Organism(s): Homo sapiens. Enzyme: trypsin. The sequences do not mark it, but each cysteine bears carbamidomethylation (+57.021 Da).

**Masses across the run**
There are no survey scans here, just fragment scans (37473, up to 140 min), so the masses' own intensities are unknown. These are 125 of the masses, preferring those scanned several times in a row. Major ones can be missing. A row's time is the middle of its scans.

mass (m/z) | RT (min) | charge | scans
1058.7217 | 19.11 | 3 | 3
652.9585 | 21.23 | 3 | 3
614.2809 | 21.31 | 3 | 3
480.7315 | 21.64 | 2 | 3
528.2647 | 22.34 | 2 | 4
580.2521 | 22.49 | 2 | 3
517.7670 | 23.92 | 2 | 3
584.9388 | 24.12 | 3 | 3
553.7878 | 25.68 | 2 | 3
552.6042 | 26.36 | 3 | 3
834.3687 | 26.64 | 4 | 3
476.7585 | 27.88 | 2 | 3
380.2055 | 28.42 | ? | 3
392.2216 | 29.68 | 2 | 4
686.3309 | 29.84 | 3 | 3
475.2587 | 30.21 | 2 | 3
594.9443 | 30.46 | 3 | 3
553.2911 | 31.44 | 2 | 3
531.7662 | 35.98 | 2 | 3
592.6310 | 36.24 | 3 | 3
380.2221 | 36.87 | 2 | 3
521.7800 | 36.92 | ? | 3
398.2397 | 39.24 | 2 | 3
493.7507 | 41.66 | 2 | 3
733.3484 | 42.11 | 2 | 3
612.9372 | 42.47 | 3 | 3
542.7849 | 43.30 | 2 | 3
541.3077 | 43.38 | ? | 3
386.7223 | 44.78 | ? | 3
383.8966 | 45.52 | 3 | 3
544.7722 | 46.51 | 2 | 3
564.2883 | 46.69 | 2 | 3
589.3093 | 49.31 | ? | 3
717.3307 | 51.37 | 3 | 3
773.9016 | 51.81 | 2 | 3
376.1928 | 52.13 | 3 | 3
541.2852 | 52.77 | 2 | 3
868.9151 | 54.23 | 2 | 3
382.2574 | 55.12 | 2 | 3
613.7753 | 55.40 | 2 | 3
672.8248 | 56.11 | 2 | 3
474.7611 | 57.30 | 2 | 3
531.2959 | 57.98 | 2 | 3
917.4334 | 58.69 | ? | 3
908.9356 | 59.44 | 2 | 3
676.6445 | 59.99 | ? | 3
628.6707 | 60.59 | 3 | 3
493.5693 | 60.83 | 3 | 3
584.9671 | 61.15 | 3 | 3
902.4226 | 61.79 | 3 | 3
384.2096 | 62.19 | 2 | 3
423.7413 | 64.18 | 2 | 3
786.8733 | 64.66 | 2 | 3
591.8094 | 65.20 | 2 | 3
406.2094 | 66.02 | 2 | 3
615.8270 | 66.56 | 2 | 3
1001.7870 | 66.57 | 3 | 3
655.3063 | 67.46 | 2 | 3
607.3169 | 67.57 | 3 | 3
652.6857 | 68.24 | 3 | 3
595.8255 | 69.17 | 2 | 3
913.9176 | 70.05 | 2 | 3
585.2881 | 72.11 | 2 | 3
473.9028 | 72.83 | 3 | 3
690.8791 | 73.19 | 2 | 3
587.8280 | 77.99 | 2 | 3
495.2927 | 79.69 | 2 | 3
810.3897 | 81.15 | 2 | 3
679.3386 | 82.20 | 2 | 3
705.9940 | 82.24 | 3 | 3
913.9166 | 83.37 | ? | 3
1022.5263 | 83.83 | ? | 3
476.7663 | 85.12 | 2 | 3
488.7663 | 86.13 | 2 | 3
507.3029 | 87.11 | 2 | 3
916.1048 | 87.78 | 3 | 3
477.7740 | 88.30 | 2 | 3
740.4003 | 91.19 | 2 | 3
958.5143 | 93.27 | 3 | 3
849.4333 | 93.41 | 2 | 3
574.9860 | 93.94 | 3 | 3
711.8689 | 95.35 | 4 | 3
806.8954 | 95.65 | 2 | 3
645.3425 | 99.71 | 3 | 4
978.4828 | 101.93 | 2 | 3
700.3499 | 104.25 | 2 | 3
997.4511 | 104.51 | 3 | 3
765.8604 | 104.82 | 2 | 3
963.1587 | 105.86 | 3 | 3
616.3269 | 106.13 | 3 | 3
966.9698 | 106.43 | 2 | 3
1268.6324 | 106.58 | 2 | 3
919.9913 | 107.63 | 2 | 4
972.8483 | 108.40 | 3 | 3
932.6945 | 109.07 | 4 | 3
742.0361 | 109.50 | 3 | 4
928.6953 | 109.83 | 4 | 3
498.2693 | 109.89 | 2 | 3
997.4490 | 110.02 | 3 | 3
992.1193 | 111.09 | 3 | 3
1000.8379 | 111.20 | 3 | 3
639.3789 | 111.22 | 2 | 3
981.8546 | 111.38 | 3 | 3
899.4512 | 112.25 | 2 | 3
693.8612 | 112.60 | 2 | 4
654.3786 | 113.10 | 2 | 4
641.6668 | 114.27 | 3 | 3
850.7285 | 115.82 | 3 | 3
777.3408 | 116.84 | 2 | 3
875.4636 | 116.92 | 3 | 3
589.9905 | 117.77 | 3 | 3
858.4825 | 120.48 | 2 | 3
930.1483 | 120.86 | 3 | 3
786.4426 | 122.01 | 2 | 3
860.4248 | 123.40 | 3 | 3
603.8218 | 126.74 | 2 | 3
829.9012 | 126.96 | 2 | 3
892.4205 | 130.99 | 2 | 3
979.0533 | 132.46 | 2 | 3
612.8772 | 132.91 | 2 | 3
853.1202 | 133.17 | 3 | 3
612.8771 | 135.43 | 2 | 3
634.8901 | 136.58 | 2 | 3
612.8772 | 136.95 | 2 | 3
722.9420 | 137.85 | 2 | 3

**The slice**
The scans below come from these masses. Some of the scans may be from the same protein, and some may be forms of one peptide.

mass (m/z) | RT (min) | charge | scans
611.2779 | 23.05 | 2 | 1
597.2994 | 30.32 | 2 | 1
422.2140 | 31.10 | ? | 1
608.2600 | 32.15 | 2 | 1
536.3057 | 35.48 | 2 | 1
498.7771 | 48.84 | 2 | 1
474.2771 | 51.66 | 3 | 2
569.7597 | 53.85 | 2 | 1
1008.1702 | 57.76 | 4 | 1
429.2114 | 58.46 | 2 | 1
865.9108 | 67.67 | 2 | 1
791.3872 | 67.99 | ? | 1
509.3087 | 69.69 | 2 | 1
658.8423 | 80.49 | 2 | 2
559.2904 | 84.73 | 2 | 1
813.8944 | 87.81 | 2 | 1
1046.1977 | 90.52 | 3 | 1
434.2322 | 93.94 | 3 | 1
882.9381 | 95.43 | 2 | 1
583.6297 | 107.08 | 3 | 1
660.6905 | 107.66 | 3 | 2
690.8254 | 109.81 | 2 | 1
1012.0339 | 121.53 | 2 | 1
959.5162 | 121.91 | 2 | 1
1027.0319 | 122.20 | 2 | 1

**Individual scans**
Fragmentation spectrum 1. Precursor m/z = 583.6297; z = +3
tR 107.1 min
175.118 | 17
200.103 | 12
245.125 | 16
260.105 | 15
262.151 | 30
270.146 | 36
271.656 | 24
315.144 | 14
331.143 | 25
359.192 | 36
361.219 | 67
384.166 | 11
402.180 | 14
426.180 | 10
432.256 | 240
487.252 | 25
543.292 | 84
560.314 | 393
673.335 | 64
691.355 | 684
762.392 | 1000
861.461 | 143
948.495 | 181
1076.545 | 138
Suggested sequence: SSLAQWGASVAMQAVSR
Posterior probability: 0.99
Alternatives: none close
Protein: Perilipin-1 (PLIN1, O60240)
Peak identities: {"y1": 175.12, "y2": 262.15, "y3": 361.22, "y4": 432.26, "y5": 560.31, "y6": 691.36, "y7": 762.39, "y8": 861.46, "y9": 948.50, "y11": 1076.55, "b4": 359.19, "b5": 487.25, "b6": 673.34, "y2-NH3": 245.13, "y5-NH3": 543.29, "y5-H2O^2+": 271.66, "b3-H2O": 270.15, "AQ internal": 200.10, "MQ internal": 260.11, "QW internal": 315.14, "AMQ internal": 331.14, "WGAS internal": 402.18}

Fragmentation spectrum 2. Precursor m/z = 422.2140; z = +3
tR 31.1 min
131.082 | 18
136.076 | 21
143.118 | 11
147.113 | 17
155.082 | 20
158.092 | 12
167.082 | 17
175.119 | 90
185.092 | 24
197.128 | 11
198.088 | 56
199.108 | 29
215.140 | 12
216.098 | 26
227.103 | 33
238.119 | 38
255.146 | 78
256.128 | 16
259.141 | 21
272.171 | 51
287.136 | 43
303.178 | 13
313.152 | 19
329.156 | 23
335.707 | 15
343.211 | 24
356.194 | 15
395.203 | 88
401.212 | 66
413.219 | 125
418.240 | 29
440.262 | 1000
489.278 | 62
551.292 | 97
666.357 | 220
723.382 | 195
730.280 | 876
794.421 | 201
Suggested sequence: ASGAPSAGPEPAPR
Posterior probability: 0.99
Alternatives: none close
Protein: Perilipin-1 (PLIN1, O60240)
Peak identities: {"y1": 175.12, "y2": 272.17, "y3": 343.21, "y4": 440.26, "y6": 666.36, "y7": 723.38, "y8": 794.42, "b3": 216.10, "b4": 287.14, "y1-NH3": 158.09, "y2-NH3": 255.15, "y5-H2O": 551.29, "b3-H2O": 198.09, "a2": 131.08, "a4": 259.14, "GP internal": 155.08, "PS-H2O internal": 167.08, "PS internal": 185.09, "PE-CO internal": 199.11, "PE internal": 227.10, "APS-H2O internal": 238.12, "APS internal": 256.13, "SGAP internal": 313.15}

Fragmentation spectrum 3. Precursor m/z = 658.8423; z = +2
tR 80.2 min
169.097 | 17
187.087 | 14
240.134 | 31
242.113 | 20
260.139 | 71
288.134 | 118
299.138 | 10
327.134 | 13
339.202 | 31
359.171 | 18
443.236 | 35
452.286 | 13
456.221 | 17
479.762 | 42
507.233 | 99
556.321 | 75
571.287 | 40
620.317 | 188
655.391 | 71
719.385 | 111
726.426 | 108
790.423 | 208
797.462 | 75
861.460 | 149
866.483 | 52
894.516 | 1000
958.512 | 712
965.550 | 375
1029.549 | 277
Suggested sequence: TWAPAAVLGM(+15.99)AGR
Posterior probability: 0.99
Alternatives: none close
Protein: Perilipin-1 (PLIN1, O60240)
Peak identities: {"y5": 507.23, "y6": 620.32, "y7": 719.39, "y8": 790.42, "y9": 861.46, "y10": 958.51, "y10^2+": 479.76, "y11": 1029.55, "b2": 288.13, "b3": 359.17, "b4": 456.22, "y5-CH4SO": 443.24, "y6-CH4SO": 556.32, "y7-CH4SO": 655.39, "y8-CH4SO": 726.43, "y9-CH4SO": 797.46, "y10-CH4SO": 894.52, "y11-CH4SO": 965.55, "a2": 260.14, "AP internal": 169.10, "APA internal": 240.13, "PAAV internal": 339.20, "PAAVL internal": 452.29}

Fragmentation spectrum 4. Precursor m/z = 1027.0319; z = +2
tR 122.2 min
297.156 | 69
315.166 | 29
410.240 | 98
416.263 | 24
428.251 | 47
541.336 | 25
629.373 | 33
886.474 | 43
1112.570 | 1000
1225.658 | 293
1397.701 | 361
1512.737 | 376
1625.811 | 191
Suggested sequence: (+43.01)-GLTLLDGDLPEQENVLQR
Posterior probability: 0.85
Alternatives: something else (0.15)
Protein: Perilipin-1 (PLIN1, O60240)
Peak identities: {"y3": 416.26, "y5": 629.37, "y7": 886.47, "y9": 1112.57, "y10": 1225.66, "y12": 1397.70, "y13": 1512.74, "y14": 1625.81, "b3": 315.17, "b4": 428.25, "b5": 541.34, "b3-H2O": 297.16, "b4-H2O": 410.24}

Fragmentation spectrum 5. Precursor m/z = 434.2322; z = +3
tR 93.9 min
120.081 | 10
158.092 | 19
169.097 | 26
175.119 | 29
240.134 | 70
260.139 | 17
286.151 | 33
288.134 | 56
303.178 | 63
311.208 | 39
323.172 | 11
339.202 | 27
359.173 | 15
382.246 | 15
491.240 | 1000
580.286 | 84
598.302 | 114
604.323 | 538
Compared with scan 3, this peptide measures about 16.00 Da lighter. The peaks in common include scan 3's b2 and b3. Shifted by that mass: scan 3's y5 to 491.24, y6 to 604.32.
Suggested sequence: TWAPAAVLGMAGR
Posterior probability: 0.99
Alternatives: none close
Protein: Perilipin-1 (PLIN1, O60240)
Peak identities: {"y1": 175.12, "y3": 303.18, "y5": 491.24, "y6": 604.32, "b2": 288.13, "b3": 359.17, "b6": 598.30, "y1-NH3": 158.09, "y3-NH3": 286.15, "b6-H2O": 580.29, "a2": 260.14, "AP internal": 169.10, "APA internal": 240.13, "PAAV internal": 339.20}

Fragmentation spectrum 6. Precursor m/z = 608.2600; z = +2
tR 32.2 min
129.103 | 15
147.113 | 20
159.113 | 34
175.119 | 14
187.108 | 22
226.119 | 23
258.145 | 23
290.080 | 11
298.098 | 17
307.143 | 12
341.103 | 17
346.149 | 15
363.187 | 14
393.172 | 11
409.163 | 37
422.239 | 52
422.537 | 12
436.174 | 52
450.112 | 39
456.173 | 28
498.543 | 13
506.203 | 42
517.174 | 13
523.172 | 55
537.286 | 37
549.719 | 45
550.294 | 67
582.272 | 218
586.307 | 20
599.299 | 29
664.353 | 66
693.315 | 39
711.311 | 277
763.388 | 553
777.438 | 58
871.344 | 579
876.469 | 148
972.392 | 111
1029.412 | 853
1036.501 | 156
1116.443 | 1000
Suggested sequence: VSGTCECFQK
Posterior probability: 0.99
Alternatives: none close
Protein: Perilipin-1 (PLIN1, O60240)
Peak identities: {"y1": 147.11, "y3": 422.24, "y4": 582.27, "y5": 711.31, "y6": 871.34, "y6^2+": 436.17, "y7": 972.39, "y8": 1029.41, "y9": 1116.44, "b2": 187.11, "y1-H2O": 129.10, "y2-NH3": 258.15, "y8-H2O^2+": 506.20, "y9-H2O^2+": 549.72, "b3-H2O": 226.12, "a2": 159.11, "CE internal": 290.08, "CEC internal": 450.11}

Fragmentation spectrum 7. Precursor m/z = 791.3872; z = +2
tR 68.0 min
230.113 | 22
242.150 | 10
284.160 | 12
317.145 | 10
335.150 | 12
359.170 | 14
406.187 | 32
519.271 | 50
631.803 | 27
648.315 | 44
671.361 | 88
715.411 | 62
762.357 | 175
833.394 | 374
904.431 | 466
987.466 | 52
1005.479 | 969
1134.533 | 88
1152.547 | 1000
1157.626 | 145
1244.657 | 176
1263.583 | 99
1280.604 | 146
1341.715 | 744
Suggested sequence: LSTQFTAANELACR
Posterior probability: 0.99
Alternatives: none close
Protein: Perilipin-1 (PLIN1, O60240)
Peak identities: {"y2": 335.15, "y3": 406.19, "y4": 519.27, "y5": 648.32, "y6": 762.36, "y7": 833.39, "y8": 904.43, "y9": 1005.48, "y10": 1152.55, "y11": 1280.60, "y9-H2O": 987.47, "y10-H2O": 1134.53, "y11-NH3": 1263.58, "y11-H2O^2+": 631.80, "b3-H2O": 284.16, "TQ internal": 230.11, "STQ internal": 317.15}

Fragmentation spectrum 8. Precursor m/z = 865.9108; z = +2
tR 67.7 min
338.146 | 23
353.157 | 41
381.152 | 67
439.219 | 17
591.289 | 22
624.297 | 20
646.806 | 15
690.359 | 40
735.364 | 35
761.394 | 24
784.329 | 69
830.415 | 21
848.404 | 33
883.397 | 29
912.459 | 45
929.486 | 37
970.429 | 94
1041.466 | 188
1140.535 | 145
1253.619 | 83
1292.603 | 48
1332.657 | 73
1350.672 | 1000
Suggested sequence: (+43.01)-EAHPLVASVCNAYEK
Posterior probability: 0.85
Alternatives: something else (0.15)
Protein: Perilipin-1 (PLIN1, O60240)
Peak identities: {"y3": 439.22, "y5": 624.30, "y6": 784.33, "y7": 883.40, "y8": 970.43, "y9": 1041.47, "y10": 1140.54, "y11": 1253.62, "y12": 1350.67, "b3": 381.15, "b5": 591.29, "b6": 690.36, "b7": 761.39, "b12": 1292.60, "b12^2+": 646.81, "y12-H2O": 1332.66, "y13-H2O^2+": 735.36, "b8-H2O": 830.42, "b9-H2O": 929.49, "a3": 353.16}

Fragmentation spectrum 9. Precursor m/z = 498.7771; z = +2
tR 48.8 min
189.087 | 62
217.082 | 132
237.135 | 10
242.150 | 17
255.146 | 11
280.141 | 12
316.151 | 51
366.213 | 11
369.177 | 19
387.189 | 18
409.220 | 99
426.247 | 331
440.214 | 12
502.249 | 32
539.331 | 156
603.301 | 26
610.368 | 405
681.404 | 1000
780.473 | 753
Suggested sequence: SEVAALPGPR
Posterior probability: 0.99
Alternatives: none close
Protein: Perilipin-1 (PLIN1, O60240)
Peak identities: {"y4": 426.25, "y5": 539.33, "y6": 610.37, "y7": 681.40, "y8": 780.47, "b2": 217.08, "b3": 316.15, "b4": 387.19, "y2-NH3": 255.15, "y4-NH3": 409.22, "b4-H2O": 369.18, "b5-H2O": 440.21, "a2": 189.09, "VAA internal": 242.15}

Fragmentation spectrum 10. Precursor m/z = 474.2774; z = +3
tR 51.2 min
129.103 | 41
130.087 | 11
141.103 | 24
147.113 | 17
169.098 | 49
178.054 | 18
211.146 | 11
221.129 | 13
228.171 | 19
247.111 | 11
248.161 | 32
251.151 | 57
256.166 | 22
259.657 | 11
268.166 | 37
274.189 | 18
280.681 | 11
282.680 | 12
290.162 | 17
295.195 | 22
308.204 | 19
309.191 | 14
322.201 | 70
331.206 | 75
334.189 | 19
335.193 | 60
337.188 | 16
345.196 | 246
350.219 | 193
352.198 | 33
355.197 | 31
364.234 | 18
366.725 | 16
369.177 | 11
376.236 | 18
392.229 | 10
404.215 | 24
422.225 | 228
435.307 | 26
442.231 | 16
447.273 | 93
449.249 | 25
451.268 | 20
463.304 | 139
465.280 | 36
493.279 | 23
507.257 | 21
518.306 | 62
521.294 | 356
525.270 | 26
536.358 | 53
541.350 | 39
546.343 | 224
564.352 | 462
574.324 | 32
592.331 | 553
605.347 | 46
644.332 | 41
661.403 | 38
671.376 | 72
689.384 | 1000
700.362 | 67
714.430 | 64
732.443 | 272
Suggested sequence: VLHLTPAPAVSSTK
Posterior probability: 0.99
Alternatives: none close
Protein: Perilipin-1 (PLIN1, O60240)
Peak identities: {"y1": 147.11, "y2": 248.16, "y3": 335.19, "y4": 422.23, "y5": 521.29, "y6": 592.33, "y7": 689.38, "y7^2+": 345.20, "b3": 350.22, "b4": 463.30, "b5": 564.35, "b5^2+": 282.68, "b6": 661.40, "b6^2+": 331.21, "b7": 732.44, "b7^2+": 366.73, "y1-H2O": 129.10, "y1-NH3": 130.09, "y4-H2O": 404.22, "y6-H2O": 574.32, "y7-H2O": 671.38, "b5-H2O": 546.34, "b6-H2O^2+": 322.20, "b7-H2O": 714.43, "a4": 435.31, "a5": 536.36, "PA-CO internal": 141.10, "PA internal": 169.10, "LH internal": 251.15, "PAV internal": 268.17, "HLT-H2O internal": 334.19, "PAPA internal": 337.19, "HLT internal": 352.20, "PAVS internal": 355.20, "LHL internal": 364.23, "PAVSS internal": 442.23, "HLTP internal": 449.25, "LHLT internal": 465.28}

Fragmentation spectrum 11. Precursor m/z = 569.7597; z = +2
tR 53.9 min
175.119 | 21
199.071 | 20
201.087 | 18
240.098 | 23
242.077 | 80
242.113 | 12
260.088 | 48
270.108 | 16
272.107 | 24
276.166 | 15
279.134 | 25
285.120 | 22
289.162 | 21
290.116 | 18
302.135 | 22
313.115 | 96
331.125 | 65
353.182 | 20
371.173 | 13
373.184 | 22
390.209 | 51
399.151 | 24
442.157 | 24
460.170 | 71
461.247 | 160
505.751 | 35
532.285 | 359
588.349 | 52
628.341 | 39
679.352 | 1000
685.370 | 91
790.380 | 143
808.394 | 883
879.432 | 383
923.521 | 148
Suggested sequence: (+43.01)-DTAEFAANTR
Posterior probability: 0.75
Alternatives: something else (0.25)
Protein: Perilipin-1 (PLIN1, O60240), if the peptide is right
Peak identities: {"y1": 175.12, "y2": 276.17, "y3": 390.21, "y4": 461.25, "y5": 532.29, "y6": 679.35, "y7": 808.39, "y8": 879.43, "b2": 260.09, "b3": 331.13, "b4": 460.17, "y3-NH3": 373.18, "y7-H2O": 790.38, "b2-H2O": 242.08, "b3-H2O": 313.12, "b4-H2O": 442.16, "AE internal": 201.09, "TAE internal": 302.14}

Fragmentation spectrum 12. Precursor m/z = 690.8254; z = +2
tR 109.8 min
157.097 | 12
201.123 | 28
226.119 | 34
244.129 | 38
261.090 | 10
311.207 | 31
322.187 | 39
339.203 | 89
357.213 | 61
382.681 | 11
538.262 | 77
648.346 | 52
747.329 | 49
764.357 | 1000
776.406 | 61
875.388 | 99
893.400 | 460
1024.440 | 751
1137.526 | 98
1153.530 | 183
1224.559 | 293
Suggested sequence: (+43.01)-LSLMEPESEFR
Posterior probability: 0.85
Alternatives: something else (0.15)
Protein: Perilipin-1 (PLIN1, O60240)
Peak identities: {"y2": 322.19, "y4": 538.26, "y6": 764.36, "y6^2+": 382.68, "y7": 893.40, "y8": 1024.44, "y9": 1137.53, "y10": 1224.56, "b1": 157.10, "b2": 244.13, "b3": 357.21, "y6-NH3": 747.33, "y7-H2O": 875.39, "b2-H2O": 226.12, "b3-H2O": 339.20, "SL internal": 201.12, "ME internal": 261.09}

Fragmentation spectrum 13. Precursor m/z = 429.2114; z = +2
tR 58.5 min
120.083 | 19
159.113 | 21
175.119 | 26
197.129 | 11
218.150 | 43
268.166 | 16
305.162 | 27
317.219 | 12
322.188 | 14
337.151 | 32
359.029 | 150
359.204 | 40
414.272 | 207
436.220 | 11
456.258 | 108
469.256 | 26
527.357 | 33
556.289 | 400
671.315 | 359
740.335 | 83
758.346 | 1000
Suggested sequence: VSDSFFR
Posterior probability: 0.99
Alternatives: none close
Protein: Perilipin-1 (PLIN1, O60240)
Peak identities: {"y1": 175.12, "y2": 322.19, "y3": 469.26, "y4": 556.29, "y5": 671.32, "y6": 758.35, "y2-NH3": 305.16, "y6-H2O": 740.34, "a2": 159.11, "F immonium": 120.08}

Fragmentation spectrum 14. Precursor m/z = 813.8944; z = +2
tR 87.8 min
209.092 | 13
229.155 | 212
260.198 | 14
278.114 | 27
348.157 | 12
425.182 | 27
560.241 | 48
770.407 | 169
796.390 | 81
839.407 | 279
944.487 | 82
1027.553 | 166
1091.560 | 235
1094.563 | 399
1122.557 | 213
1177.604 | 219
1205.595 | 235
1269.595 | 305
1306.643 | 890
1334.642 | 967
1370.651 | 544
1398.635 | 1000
Suggested sequence: VSDSFFRPSVM(+15.99)EPI
Posterior probability: 0.90
Alternatives: none close
Protein: Perilipin-1 (PLIN1, O60240)
Peak identities: {"y2": 229.16, "y8": 944.49, "y9": 1091.56, "b7": 839.41, "b10": 1122.56, "b11": 1269.60, "b12": 1398.64, "y9-CH4SO": 1027.55, "b11-CH4SO": 1205.60, "b12-CH4SO": 1334.64, "a10": 1094.56, "a12": 1370.65, "PSVM(+15.99)E internal": 560.24}

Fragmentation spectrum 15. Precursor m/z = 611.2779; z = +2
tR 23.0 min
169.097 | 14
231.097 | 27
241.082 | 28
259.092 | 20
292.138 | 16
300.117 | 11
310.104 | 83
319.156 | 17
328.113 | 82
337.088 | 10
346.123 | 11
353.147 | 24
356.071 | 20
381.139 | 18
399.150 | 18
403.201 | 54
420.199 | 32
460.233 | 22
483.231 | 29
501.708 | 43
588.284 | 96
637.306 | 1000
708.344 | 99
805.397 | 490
Suggested sequence: EESAPAPGHQQA
Posterior probability: 0.99
Alternatives: none close
Protein: Perilipin-1 (PLIN1, O60240)
Peak identities: {"y4": 483.23, "y6": 637.31, "y6^2+": 319.16, "y7": 708.34, "y8": 805.40, "y8^2+": 403.20, "b2": 259.09, "b3": 346.12, "b2-H2O": 241.08, "b3-H2O": 328.11, "b4-H2O": 399.15, "a2": 231.10, "AP internal": 169.10, "PGH internal": 292.14, "PGHQ internal": 420.20, "PAPGH internal": 460.23}

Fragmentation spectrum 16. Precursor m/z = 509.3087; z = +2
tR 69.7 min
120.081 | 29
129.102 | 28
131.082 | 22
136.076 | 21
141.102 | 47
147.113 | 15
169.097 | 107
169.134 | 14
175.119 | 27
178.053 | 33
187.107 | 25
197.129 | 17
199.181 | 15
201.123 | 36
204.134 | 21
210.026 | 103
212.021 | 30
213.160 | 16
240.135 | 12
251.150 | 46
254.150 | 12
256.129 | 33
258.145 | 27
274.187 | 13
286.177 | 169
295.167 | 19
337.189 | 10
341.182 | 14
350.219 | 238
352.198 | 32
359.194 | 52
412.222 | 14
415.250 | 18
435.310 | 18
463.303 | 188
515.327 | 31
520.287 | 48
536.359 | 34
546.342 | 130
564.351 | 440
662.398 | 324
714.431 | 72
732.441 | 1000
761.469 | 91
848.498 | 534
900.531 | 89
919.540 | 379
Compared with scan 10, the neutral mass is about 403.21 Da lighter. The peaks in common include scan 10's b3, b4, b5 and b7. Moved by the same mass: scan 10's y7 to 286.18 (y3 here).
Suggested sequence: VLHLTPAPAV
Posterior probability: 0.99
Alternatives: none close
Protein: Perilipin-1 (PLIN1, O60240)
Peak identities: {"y3": 286.18, "b2": 213.16, "b3": 350.22, "b4": 463.30, "b5": 564.35, "b7": 732.44, "b8^2+": 415.25, "b9": 900.53, "b5-H2O": 546.34, "b7-H2O": 714.43, "a4": 435.31, "a5": 536.36, "PA-CO internal": 141.10, "PA internal": 169.10, "APA internal": 240.14, "LH internal": 251.15, "PAPA internal": 337.19, "HLT internal": 352.20}

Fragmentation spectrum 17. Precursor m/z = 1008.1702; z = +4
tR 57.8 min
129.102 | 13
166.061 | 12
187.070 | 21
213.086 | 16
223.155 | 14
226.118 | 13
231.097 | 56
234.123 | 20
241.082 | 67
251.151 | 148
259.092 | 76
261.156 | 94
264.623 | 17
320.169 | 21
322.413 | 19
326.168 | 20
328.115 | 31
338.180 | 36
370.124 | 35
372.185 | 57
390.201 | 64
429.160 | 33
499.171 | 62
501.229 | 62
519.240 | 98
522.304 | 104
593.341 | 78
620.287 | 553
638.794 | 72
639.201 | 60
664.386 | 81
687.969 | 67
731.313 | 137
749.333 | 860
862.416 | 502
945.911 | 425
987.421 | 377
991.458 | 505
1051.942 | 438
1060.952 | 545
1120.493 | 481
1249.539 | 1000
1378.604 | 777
Suggested sequence: LHSLAAAQEEDHEDQTDTEGEDTEEEEELETEENK
Posterior probability: 0.99
Alternatives: none close
Protein: Perilipin-1 (PLIN1, O60240)
Peak identities: {"y2": 261.16, "y3": 390.20, "y4": 519.24, "y5": 620.29, "y6": 749.33, "y7": 862.42, "y8": 991.46, "y9": 1120.49, "y10": 1249.54, "y11": 1378.60, "b2": 251.15, "b3": 338.18, "b5": 522.30, "b6": 593.34, "b7": 664.39, "b17^2+": 945.91, "b19^2+": 1060.95, "y1-H2O": 129.10, "y3-H2O": 372.19, "y4-H2O": 501.23, "y6-H2O": 731.31, "b3-H2O": 320.17, "b18-H2O^2+": 987.42, "b19-H2O^2+": 1051.94, "a2": 223.16, "EG internal": 187.07, "TE-H2O internal": 213.09, "TE internal": 231.10, "EE-H2O internal": 241.08, "EE internal": 259.09}

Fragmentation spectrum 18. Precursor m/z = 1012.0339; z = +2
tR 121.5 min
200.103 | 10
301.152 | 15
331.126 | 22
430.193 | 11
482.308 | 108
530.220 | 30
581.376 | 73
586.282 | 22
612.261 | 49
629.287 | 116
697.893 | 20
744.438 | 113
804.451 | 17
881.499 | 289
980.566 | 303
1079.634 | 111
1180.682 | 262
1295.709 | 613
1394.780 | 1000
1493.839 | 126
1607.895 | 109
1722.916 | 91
Suggested sequence: (+43.01)-GVTDNVVDTVVHYVPLPR
Posterior probability: 0.60
Alternatives: something else (0.40)
Protein: Perilipin-1 (PLIN1, O60240), if the peptide is right
Peak identities: {"y4": 482.31, "y5": 581.38, "y6": 744.44, "y7": 881.50, "y8": 980.57, "y9": 1079.63, "y10": 1180.68, "y11": 1295.71, "y12": 1394.78, "y12^2+": 697.89, "y13": 1493.84, "y14": 1607.90, "y14^2+": 804.45, "y15": 1722.92, "b2": 200.10, "b3": 301.15, "b5": 530.22, "b6": 629.29, "b6-NH3": 612.26, "TDN internal": 331.13, "VTDN internal": 430.19}

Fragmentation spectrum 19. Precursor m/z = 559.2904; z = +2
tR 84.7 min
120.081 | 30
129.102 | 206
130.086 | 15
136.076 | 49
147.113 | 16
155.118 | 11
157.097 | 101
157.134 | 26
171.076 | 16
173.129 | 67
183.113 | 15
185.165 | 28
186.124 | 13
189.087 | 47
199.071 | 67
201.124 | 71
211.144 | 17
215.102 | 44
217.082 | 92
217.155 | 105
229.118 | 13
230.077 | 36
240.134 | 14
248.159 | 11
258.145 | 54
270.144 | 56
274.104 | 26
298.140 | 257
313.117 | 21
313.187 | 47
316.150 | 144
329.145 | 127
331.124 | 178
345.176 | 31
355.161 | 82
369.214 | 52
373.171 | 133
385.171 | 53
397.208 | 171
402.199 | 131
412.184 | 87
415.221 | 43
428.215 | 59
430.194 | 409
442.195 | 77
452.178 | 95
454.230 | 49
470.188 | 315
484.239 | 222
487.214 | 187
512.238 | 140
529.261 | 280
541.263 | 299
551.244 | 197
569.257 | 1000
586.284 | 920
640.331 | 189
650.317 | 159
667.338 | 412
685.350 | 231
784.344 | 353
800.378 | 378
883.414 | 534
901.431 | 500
Suggested sequence: GVTDNVVDTVV
Posterior probability: 0.99
Alternatives: none close
Protein: Perilipin-1 (PLIN1, O60240)
Peak identities: {"y2": 217.16, "b2": 157.10, "b3": 258.15, "b4": 373.17, "b5": 487.21, "b6": 586.28, "b7": 685.35, "b8": 800.38, "b9": 901.43, "y4-H2O": 415.22, "b3-H2O": 240.13, "b4-H2O": 355.16, "b5-NH3": 470.19, "b6-NH3": 569.26, "b7-H2O": 667.34, "b9-H2O": 883.41, "a2": 129.10, "a4": 345.18, "VT-CO internal": 173.13, "VT-H2O internal": 183.11, "TD-CO internal": 189.09, "TD-H2O internal": 199.07, "VT internal": 201.12, "VD internal": 215.10, "TD internal": 217.08, "DN internal": 230.08, "VTD-H2O internal": 298.14, "NVV internal": 313.19, "VTD internal": 316.15, "DNV internal": 329.15, "TDN internal": 331.12, "DNVV internal": 428.22, "VTDN internal": 430.19}

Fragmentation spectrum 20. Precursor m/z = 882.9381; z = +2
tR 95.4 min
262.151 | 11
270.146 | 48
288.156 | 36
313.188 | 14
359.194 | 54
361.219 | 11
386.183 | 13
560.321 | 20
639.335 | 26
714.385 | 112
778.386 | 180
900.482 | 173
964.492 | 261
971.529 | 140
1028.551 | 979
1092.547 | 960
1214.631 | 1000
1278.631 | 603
Relative to scan 1, this peptide measures about 15.99 Da heavier. The peaks in common include that scan's b4, y2, y3 and y5. Shifted by that mass: that scan's y7 to 778.39, y9 to 964.49, y11 to 1092.55.
Suggested sequence: SSLAQWGASVAM(+15.99)QAVSR
Posterior probability: 0.99
Alternatives: none close
Protein: Perilipin-1 (PLIN1, O60240)
Peak identities: {"y2": 262.15, "y3": 361.22, "y5": 560.32, "y7": 778.39, "y9": 964.49, "y11": 1092.55, "y12": 1278.63, "b3": 288.16, "b4": 359.19, "y10-CH4SO": 971.53, "y11-CH4SO": 1028.55, "y12-CH4SO": 1214.63, "b3-H2O": 270.15, "LAQ internal": 313.19, "AQW internal": 386.18}

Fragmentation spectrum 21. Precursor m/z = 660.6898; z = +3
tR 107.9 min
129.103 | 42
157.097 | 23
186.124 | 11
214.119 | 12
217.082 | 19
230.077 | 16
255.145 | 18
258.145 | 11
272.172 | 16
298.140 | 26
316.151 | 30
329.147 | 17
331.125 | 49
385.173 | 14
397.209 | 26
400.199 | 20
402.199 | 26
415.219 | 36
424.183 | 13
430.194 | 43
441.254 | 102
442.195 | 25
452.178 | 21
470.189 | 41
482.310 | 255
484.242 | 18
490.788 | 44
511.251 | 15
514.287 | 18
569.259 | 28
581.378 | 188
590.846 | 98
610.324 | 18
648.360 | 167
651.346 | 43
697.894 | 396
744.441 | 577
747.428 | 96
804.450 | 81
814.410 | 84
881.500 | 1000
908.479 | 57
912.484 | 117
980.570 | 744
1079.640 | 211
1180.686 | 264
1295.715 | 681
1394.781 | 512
Against scan 19, the neutral mass is about 862.48 Da heavier. Recurring here: scan 19's b2 and b3. Moved by the same mass: that scan's y2 to 1079.64 (y9 here).
Suggested sequence: GVTDNVVDTVVHYVPLPR
Posterior probability: 0.99
Alternatives: none close
Protein: Perilipin-1 (PLIN1, O60240)
Peak identities: {"y2": 272.17, "y4": 482.31, "y5": 581.38, "y6": 744.44, "y7": 881.50, "y7^2+": 441.25, "y8": 980.57, "y8^2+": 490.79, "y9": 1079.64, "y10": 1180.69, "y10^2+": 590.85, "y11": 1295.72, "y11^2+": 648.36, "y12": 1394.78, "y12^2+": 697.89, "y13^2+": 747.43, "y14^2+": 804.45, "y16^2+": 912.48, "b2": 157.10, "b3": 258.15, "y2-NH3": 255.15, "b5-NH3": 470.19, "b6-NH3": 569.26, "a2": 129.10, "NV-CO internal": 186.12, "NV internal": 214.12, "TD internal": 217.08, "DN internal": 230.08, "VTD-H2O internal": 298.14, "VTD internal": 316.15, "DNV internal": 329.15, "TDN internal": 331.13, "VHY internal": 400.20, "VVDT internal": 415.22, "VTDN internal": 430.19}

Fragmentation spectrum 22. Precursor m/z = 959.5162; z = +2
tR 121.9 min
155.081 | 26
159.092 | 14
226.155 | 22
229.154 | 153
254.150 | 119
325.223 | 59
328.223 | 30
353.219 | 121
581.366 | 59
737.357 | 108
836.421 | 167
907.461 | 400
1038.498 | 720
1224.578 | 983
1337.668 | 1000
Suggested sequence: ALEQGHTVAMWIPGVVPL
Posterior probability: 0.90
Alternatives: none close
Protein: Perilipin-1 (PLIN1, O60240)
Peak identities: {"y2": 229.15, "y3": 328.22, "y6": 581.37, "b7": 737.36, "b8": 836.42, "b9": 907.46, "b10": 1038.50, "b11": 1224.58, "b12": 1337.67, "PG internal": 155.08, "PGV internal": 254.15, "PGVV internal": 353.22, "W immonium": 159.09}

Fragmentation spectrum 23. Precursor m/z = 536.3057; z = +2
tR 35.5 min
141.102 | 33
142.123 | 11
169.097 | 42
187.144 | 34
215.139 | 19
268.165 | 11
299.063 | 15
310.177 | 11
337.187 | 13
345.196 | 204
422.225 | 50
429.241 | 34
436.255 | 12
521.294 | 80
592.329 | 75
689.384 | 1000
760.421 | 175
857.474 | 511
Compared with scan 10, this peptide measures about 349.21 Da lighter. Recurring here: scan 10's y4, y5, y6, y7 and y7^2+. Shifted by that mass: scan 10's b5 to 215.14 (b2 here).
Suggested sequence: LTPAPAVSSTK
Posterior probability: 0.99
Alternatives: none close
Protein: Perilipin-1 (PLIN1, O60240)
Peak identities: {"y4": 422.23, "y5": 521.29, "y6": 592.33, "y7": 689.38, "y7^2+": 345.20, "y8": 760.42, "y9": 857.47, "y9^2+": 429.24, "b2": 215.14, "a2": 187.14, "PA-CO internal": 141.10, "PA internal": 169.10, "PAV internal": 268.17, "PAPA internal": 337.19, "PAPAV internal": 436.26}

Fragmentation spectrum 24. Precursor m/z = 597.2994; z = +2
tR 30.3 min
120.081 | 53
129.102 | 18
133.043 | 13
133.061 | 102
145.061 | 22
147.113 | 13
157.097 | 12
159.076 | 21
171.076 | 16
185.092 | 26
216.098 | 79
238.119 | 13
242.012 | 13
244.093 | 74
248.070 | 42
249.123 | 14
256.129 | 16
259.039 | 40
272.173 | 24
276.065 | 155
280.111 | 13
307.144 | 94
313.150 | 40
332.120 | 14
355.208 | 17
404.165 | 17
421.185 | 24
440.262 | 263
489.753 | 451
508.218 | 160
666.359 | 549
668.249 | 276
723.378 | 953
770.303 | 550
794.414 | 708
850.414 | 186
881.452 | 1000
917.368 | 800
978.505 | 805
Compared with scan 2, the neutral mass is about 71.04 Da lighter. The peaks in common include scan 2's y2, y4, y6, y7 and y8. Moved by the same mass: scan 2's b3 to 145.06 (b2 here), b4 to 216.10 (b3 here).
Suggested sequence: SGAPSAGPEPAPR
Posterior probability: 0.99
Alternatives: none close
Protein: Perilipin-1 (PLIN1, O60240)
Peak identities: {"y2": 272.17, "y4": 440.26, "y6": 666.36, "y7": 723.38, "y8": 794.41, "y9": 881.45, "y10": 978.51, "y10^2+": 489.75, "b2": 145.06, "b3": 216.10, "b4": 313.15, "PS-CO internal": 157.10, "SA internal": 159.08, "PS internal": 185.09, "APS-H2O internal": 238.12, "APS internal": 256.13}

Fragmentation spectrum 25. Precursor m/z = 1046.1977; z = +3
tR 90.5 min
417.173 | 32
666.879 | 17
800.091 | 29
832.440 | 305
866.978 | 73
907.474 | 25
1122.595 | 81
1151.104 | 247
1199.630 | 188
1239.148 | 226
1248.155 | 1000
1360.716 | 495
Suggested sequence: (+43.01)-SAQSPGAPPGPGLEDEVATPAAPRPGFPAVPR
Posterior probability: 0.35
Alternatives: something else (0.65)
Protein: Perilipin-1 (PLIN1, O60240), if the peptide is right
Peak identities: {"y13^2+": 666.88, "y17^2+": 866.98, "y22^2+": 1122.60, "y23^2+": 1151.10, "y24^2+": 1199.63, "y25^2+": 1248.16, "y28^2+": 1360.72, "b4": 417.17, "y25-H2O^2+": 1239.15}

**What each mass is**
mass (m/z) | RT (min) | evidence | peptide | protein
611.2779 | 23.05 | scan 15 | EESAPAPGHQQA | PLIN1
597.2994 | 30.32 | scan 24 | SGAPSAGPEPAPR | PLIN1
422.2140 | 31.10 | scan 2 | ASGAPSAGPEPAPR | PLIN1
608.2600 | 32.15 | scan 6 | VSGTCECFQK | PLIN1
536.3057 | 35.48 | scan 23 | LTPAPAVSSTK | PLIN1
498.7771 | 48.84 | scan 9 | SEVAALPGPR | PLIN1
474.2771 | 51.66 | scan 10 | VLHLTPAPAVSSTK | PLIN1
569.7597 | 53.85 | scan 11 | (+43.01)-DTAEFAANTR (uncertain) | PLIN1, if the peptide is right
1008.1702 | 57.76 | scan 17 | LHSLAAAQEEDHEDQTDTEGEDTEEEEELETEENK | PLIN1
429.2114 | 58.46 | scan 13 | VSDSFFR | PLIN1
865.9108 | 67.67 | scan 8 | (+43.01)-EAHPLVASVCNAYEK | PLIN1
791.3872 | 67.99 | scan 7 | LSTQFTAANELACR | PLIN1
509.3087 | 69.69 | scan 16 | VLHLTPAPAV | PLIN1
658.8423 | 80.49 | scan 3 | TWAPAAVLGM(+15.99)AGR | PLIN1
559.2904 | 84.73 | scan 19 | GVTDNVVDTVV | PLIN1
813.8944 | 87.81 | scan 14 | VSDSFFRPSVM(+15.99)EPI | PLIN1
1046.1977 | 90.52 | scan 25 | (+43.01)-SAQSPGAPPGPGLEDEVATPAAPRPGFPAVPR (only a guess) | PLIN1, if the peptide is right
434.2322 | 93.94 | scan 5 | TWAPAAVLGMAGR | PLIN1
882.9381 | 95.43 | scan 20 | SSLAQWGASVAM(+15.99)QAVSR | PLIN1
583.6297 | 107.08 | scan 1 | SSLAQWGASVAMQAVSR | PLIN1
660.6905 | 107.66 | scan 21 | GVTDNVVDTVVHYVPLPR | PLIN1
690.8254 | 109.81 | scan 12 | (+43.01)-LSLMEPESEFR | PLIN1
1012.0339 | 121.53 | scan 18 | (+43.01)-GVTDNVVDTVVHYVPLPR (uncertain) | PLIN1, if the peptide is right
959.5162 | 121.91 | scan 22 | ALEQGHTVAMWIPGVVPL | PLIN1
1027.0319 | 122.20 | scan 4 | (+43.01)-GLTLLDGDLPEQENVLQR | PLIN1

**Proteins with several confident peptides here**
- Scans 1, 2, 3, 4, 5, 6, 7, 8, 9, 10, 12, 13, 14, 15, 16, 17, 19, 20, 21, 22, 23 and 24: 20 peptides of Perilipin-1 (PLIN1, O60240). These scans cover residues 6-23, 30-39, 46-60, 80-93, 197-208, 240-274, 284-318, 320-329, 351-377, 389-417, 435-448 and 496-509 of its 522 residues. Scans 11, 18 and 25 may belong here too.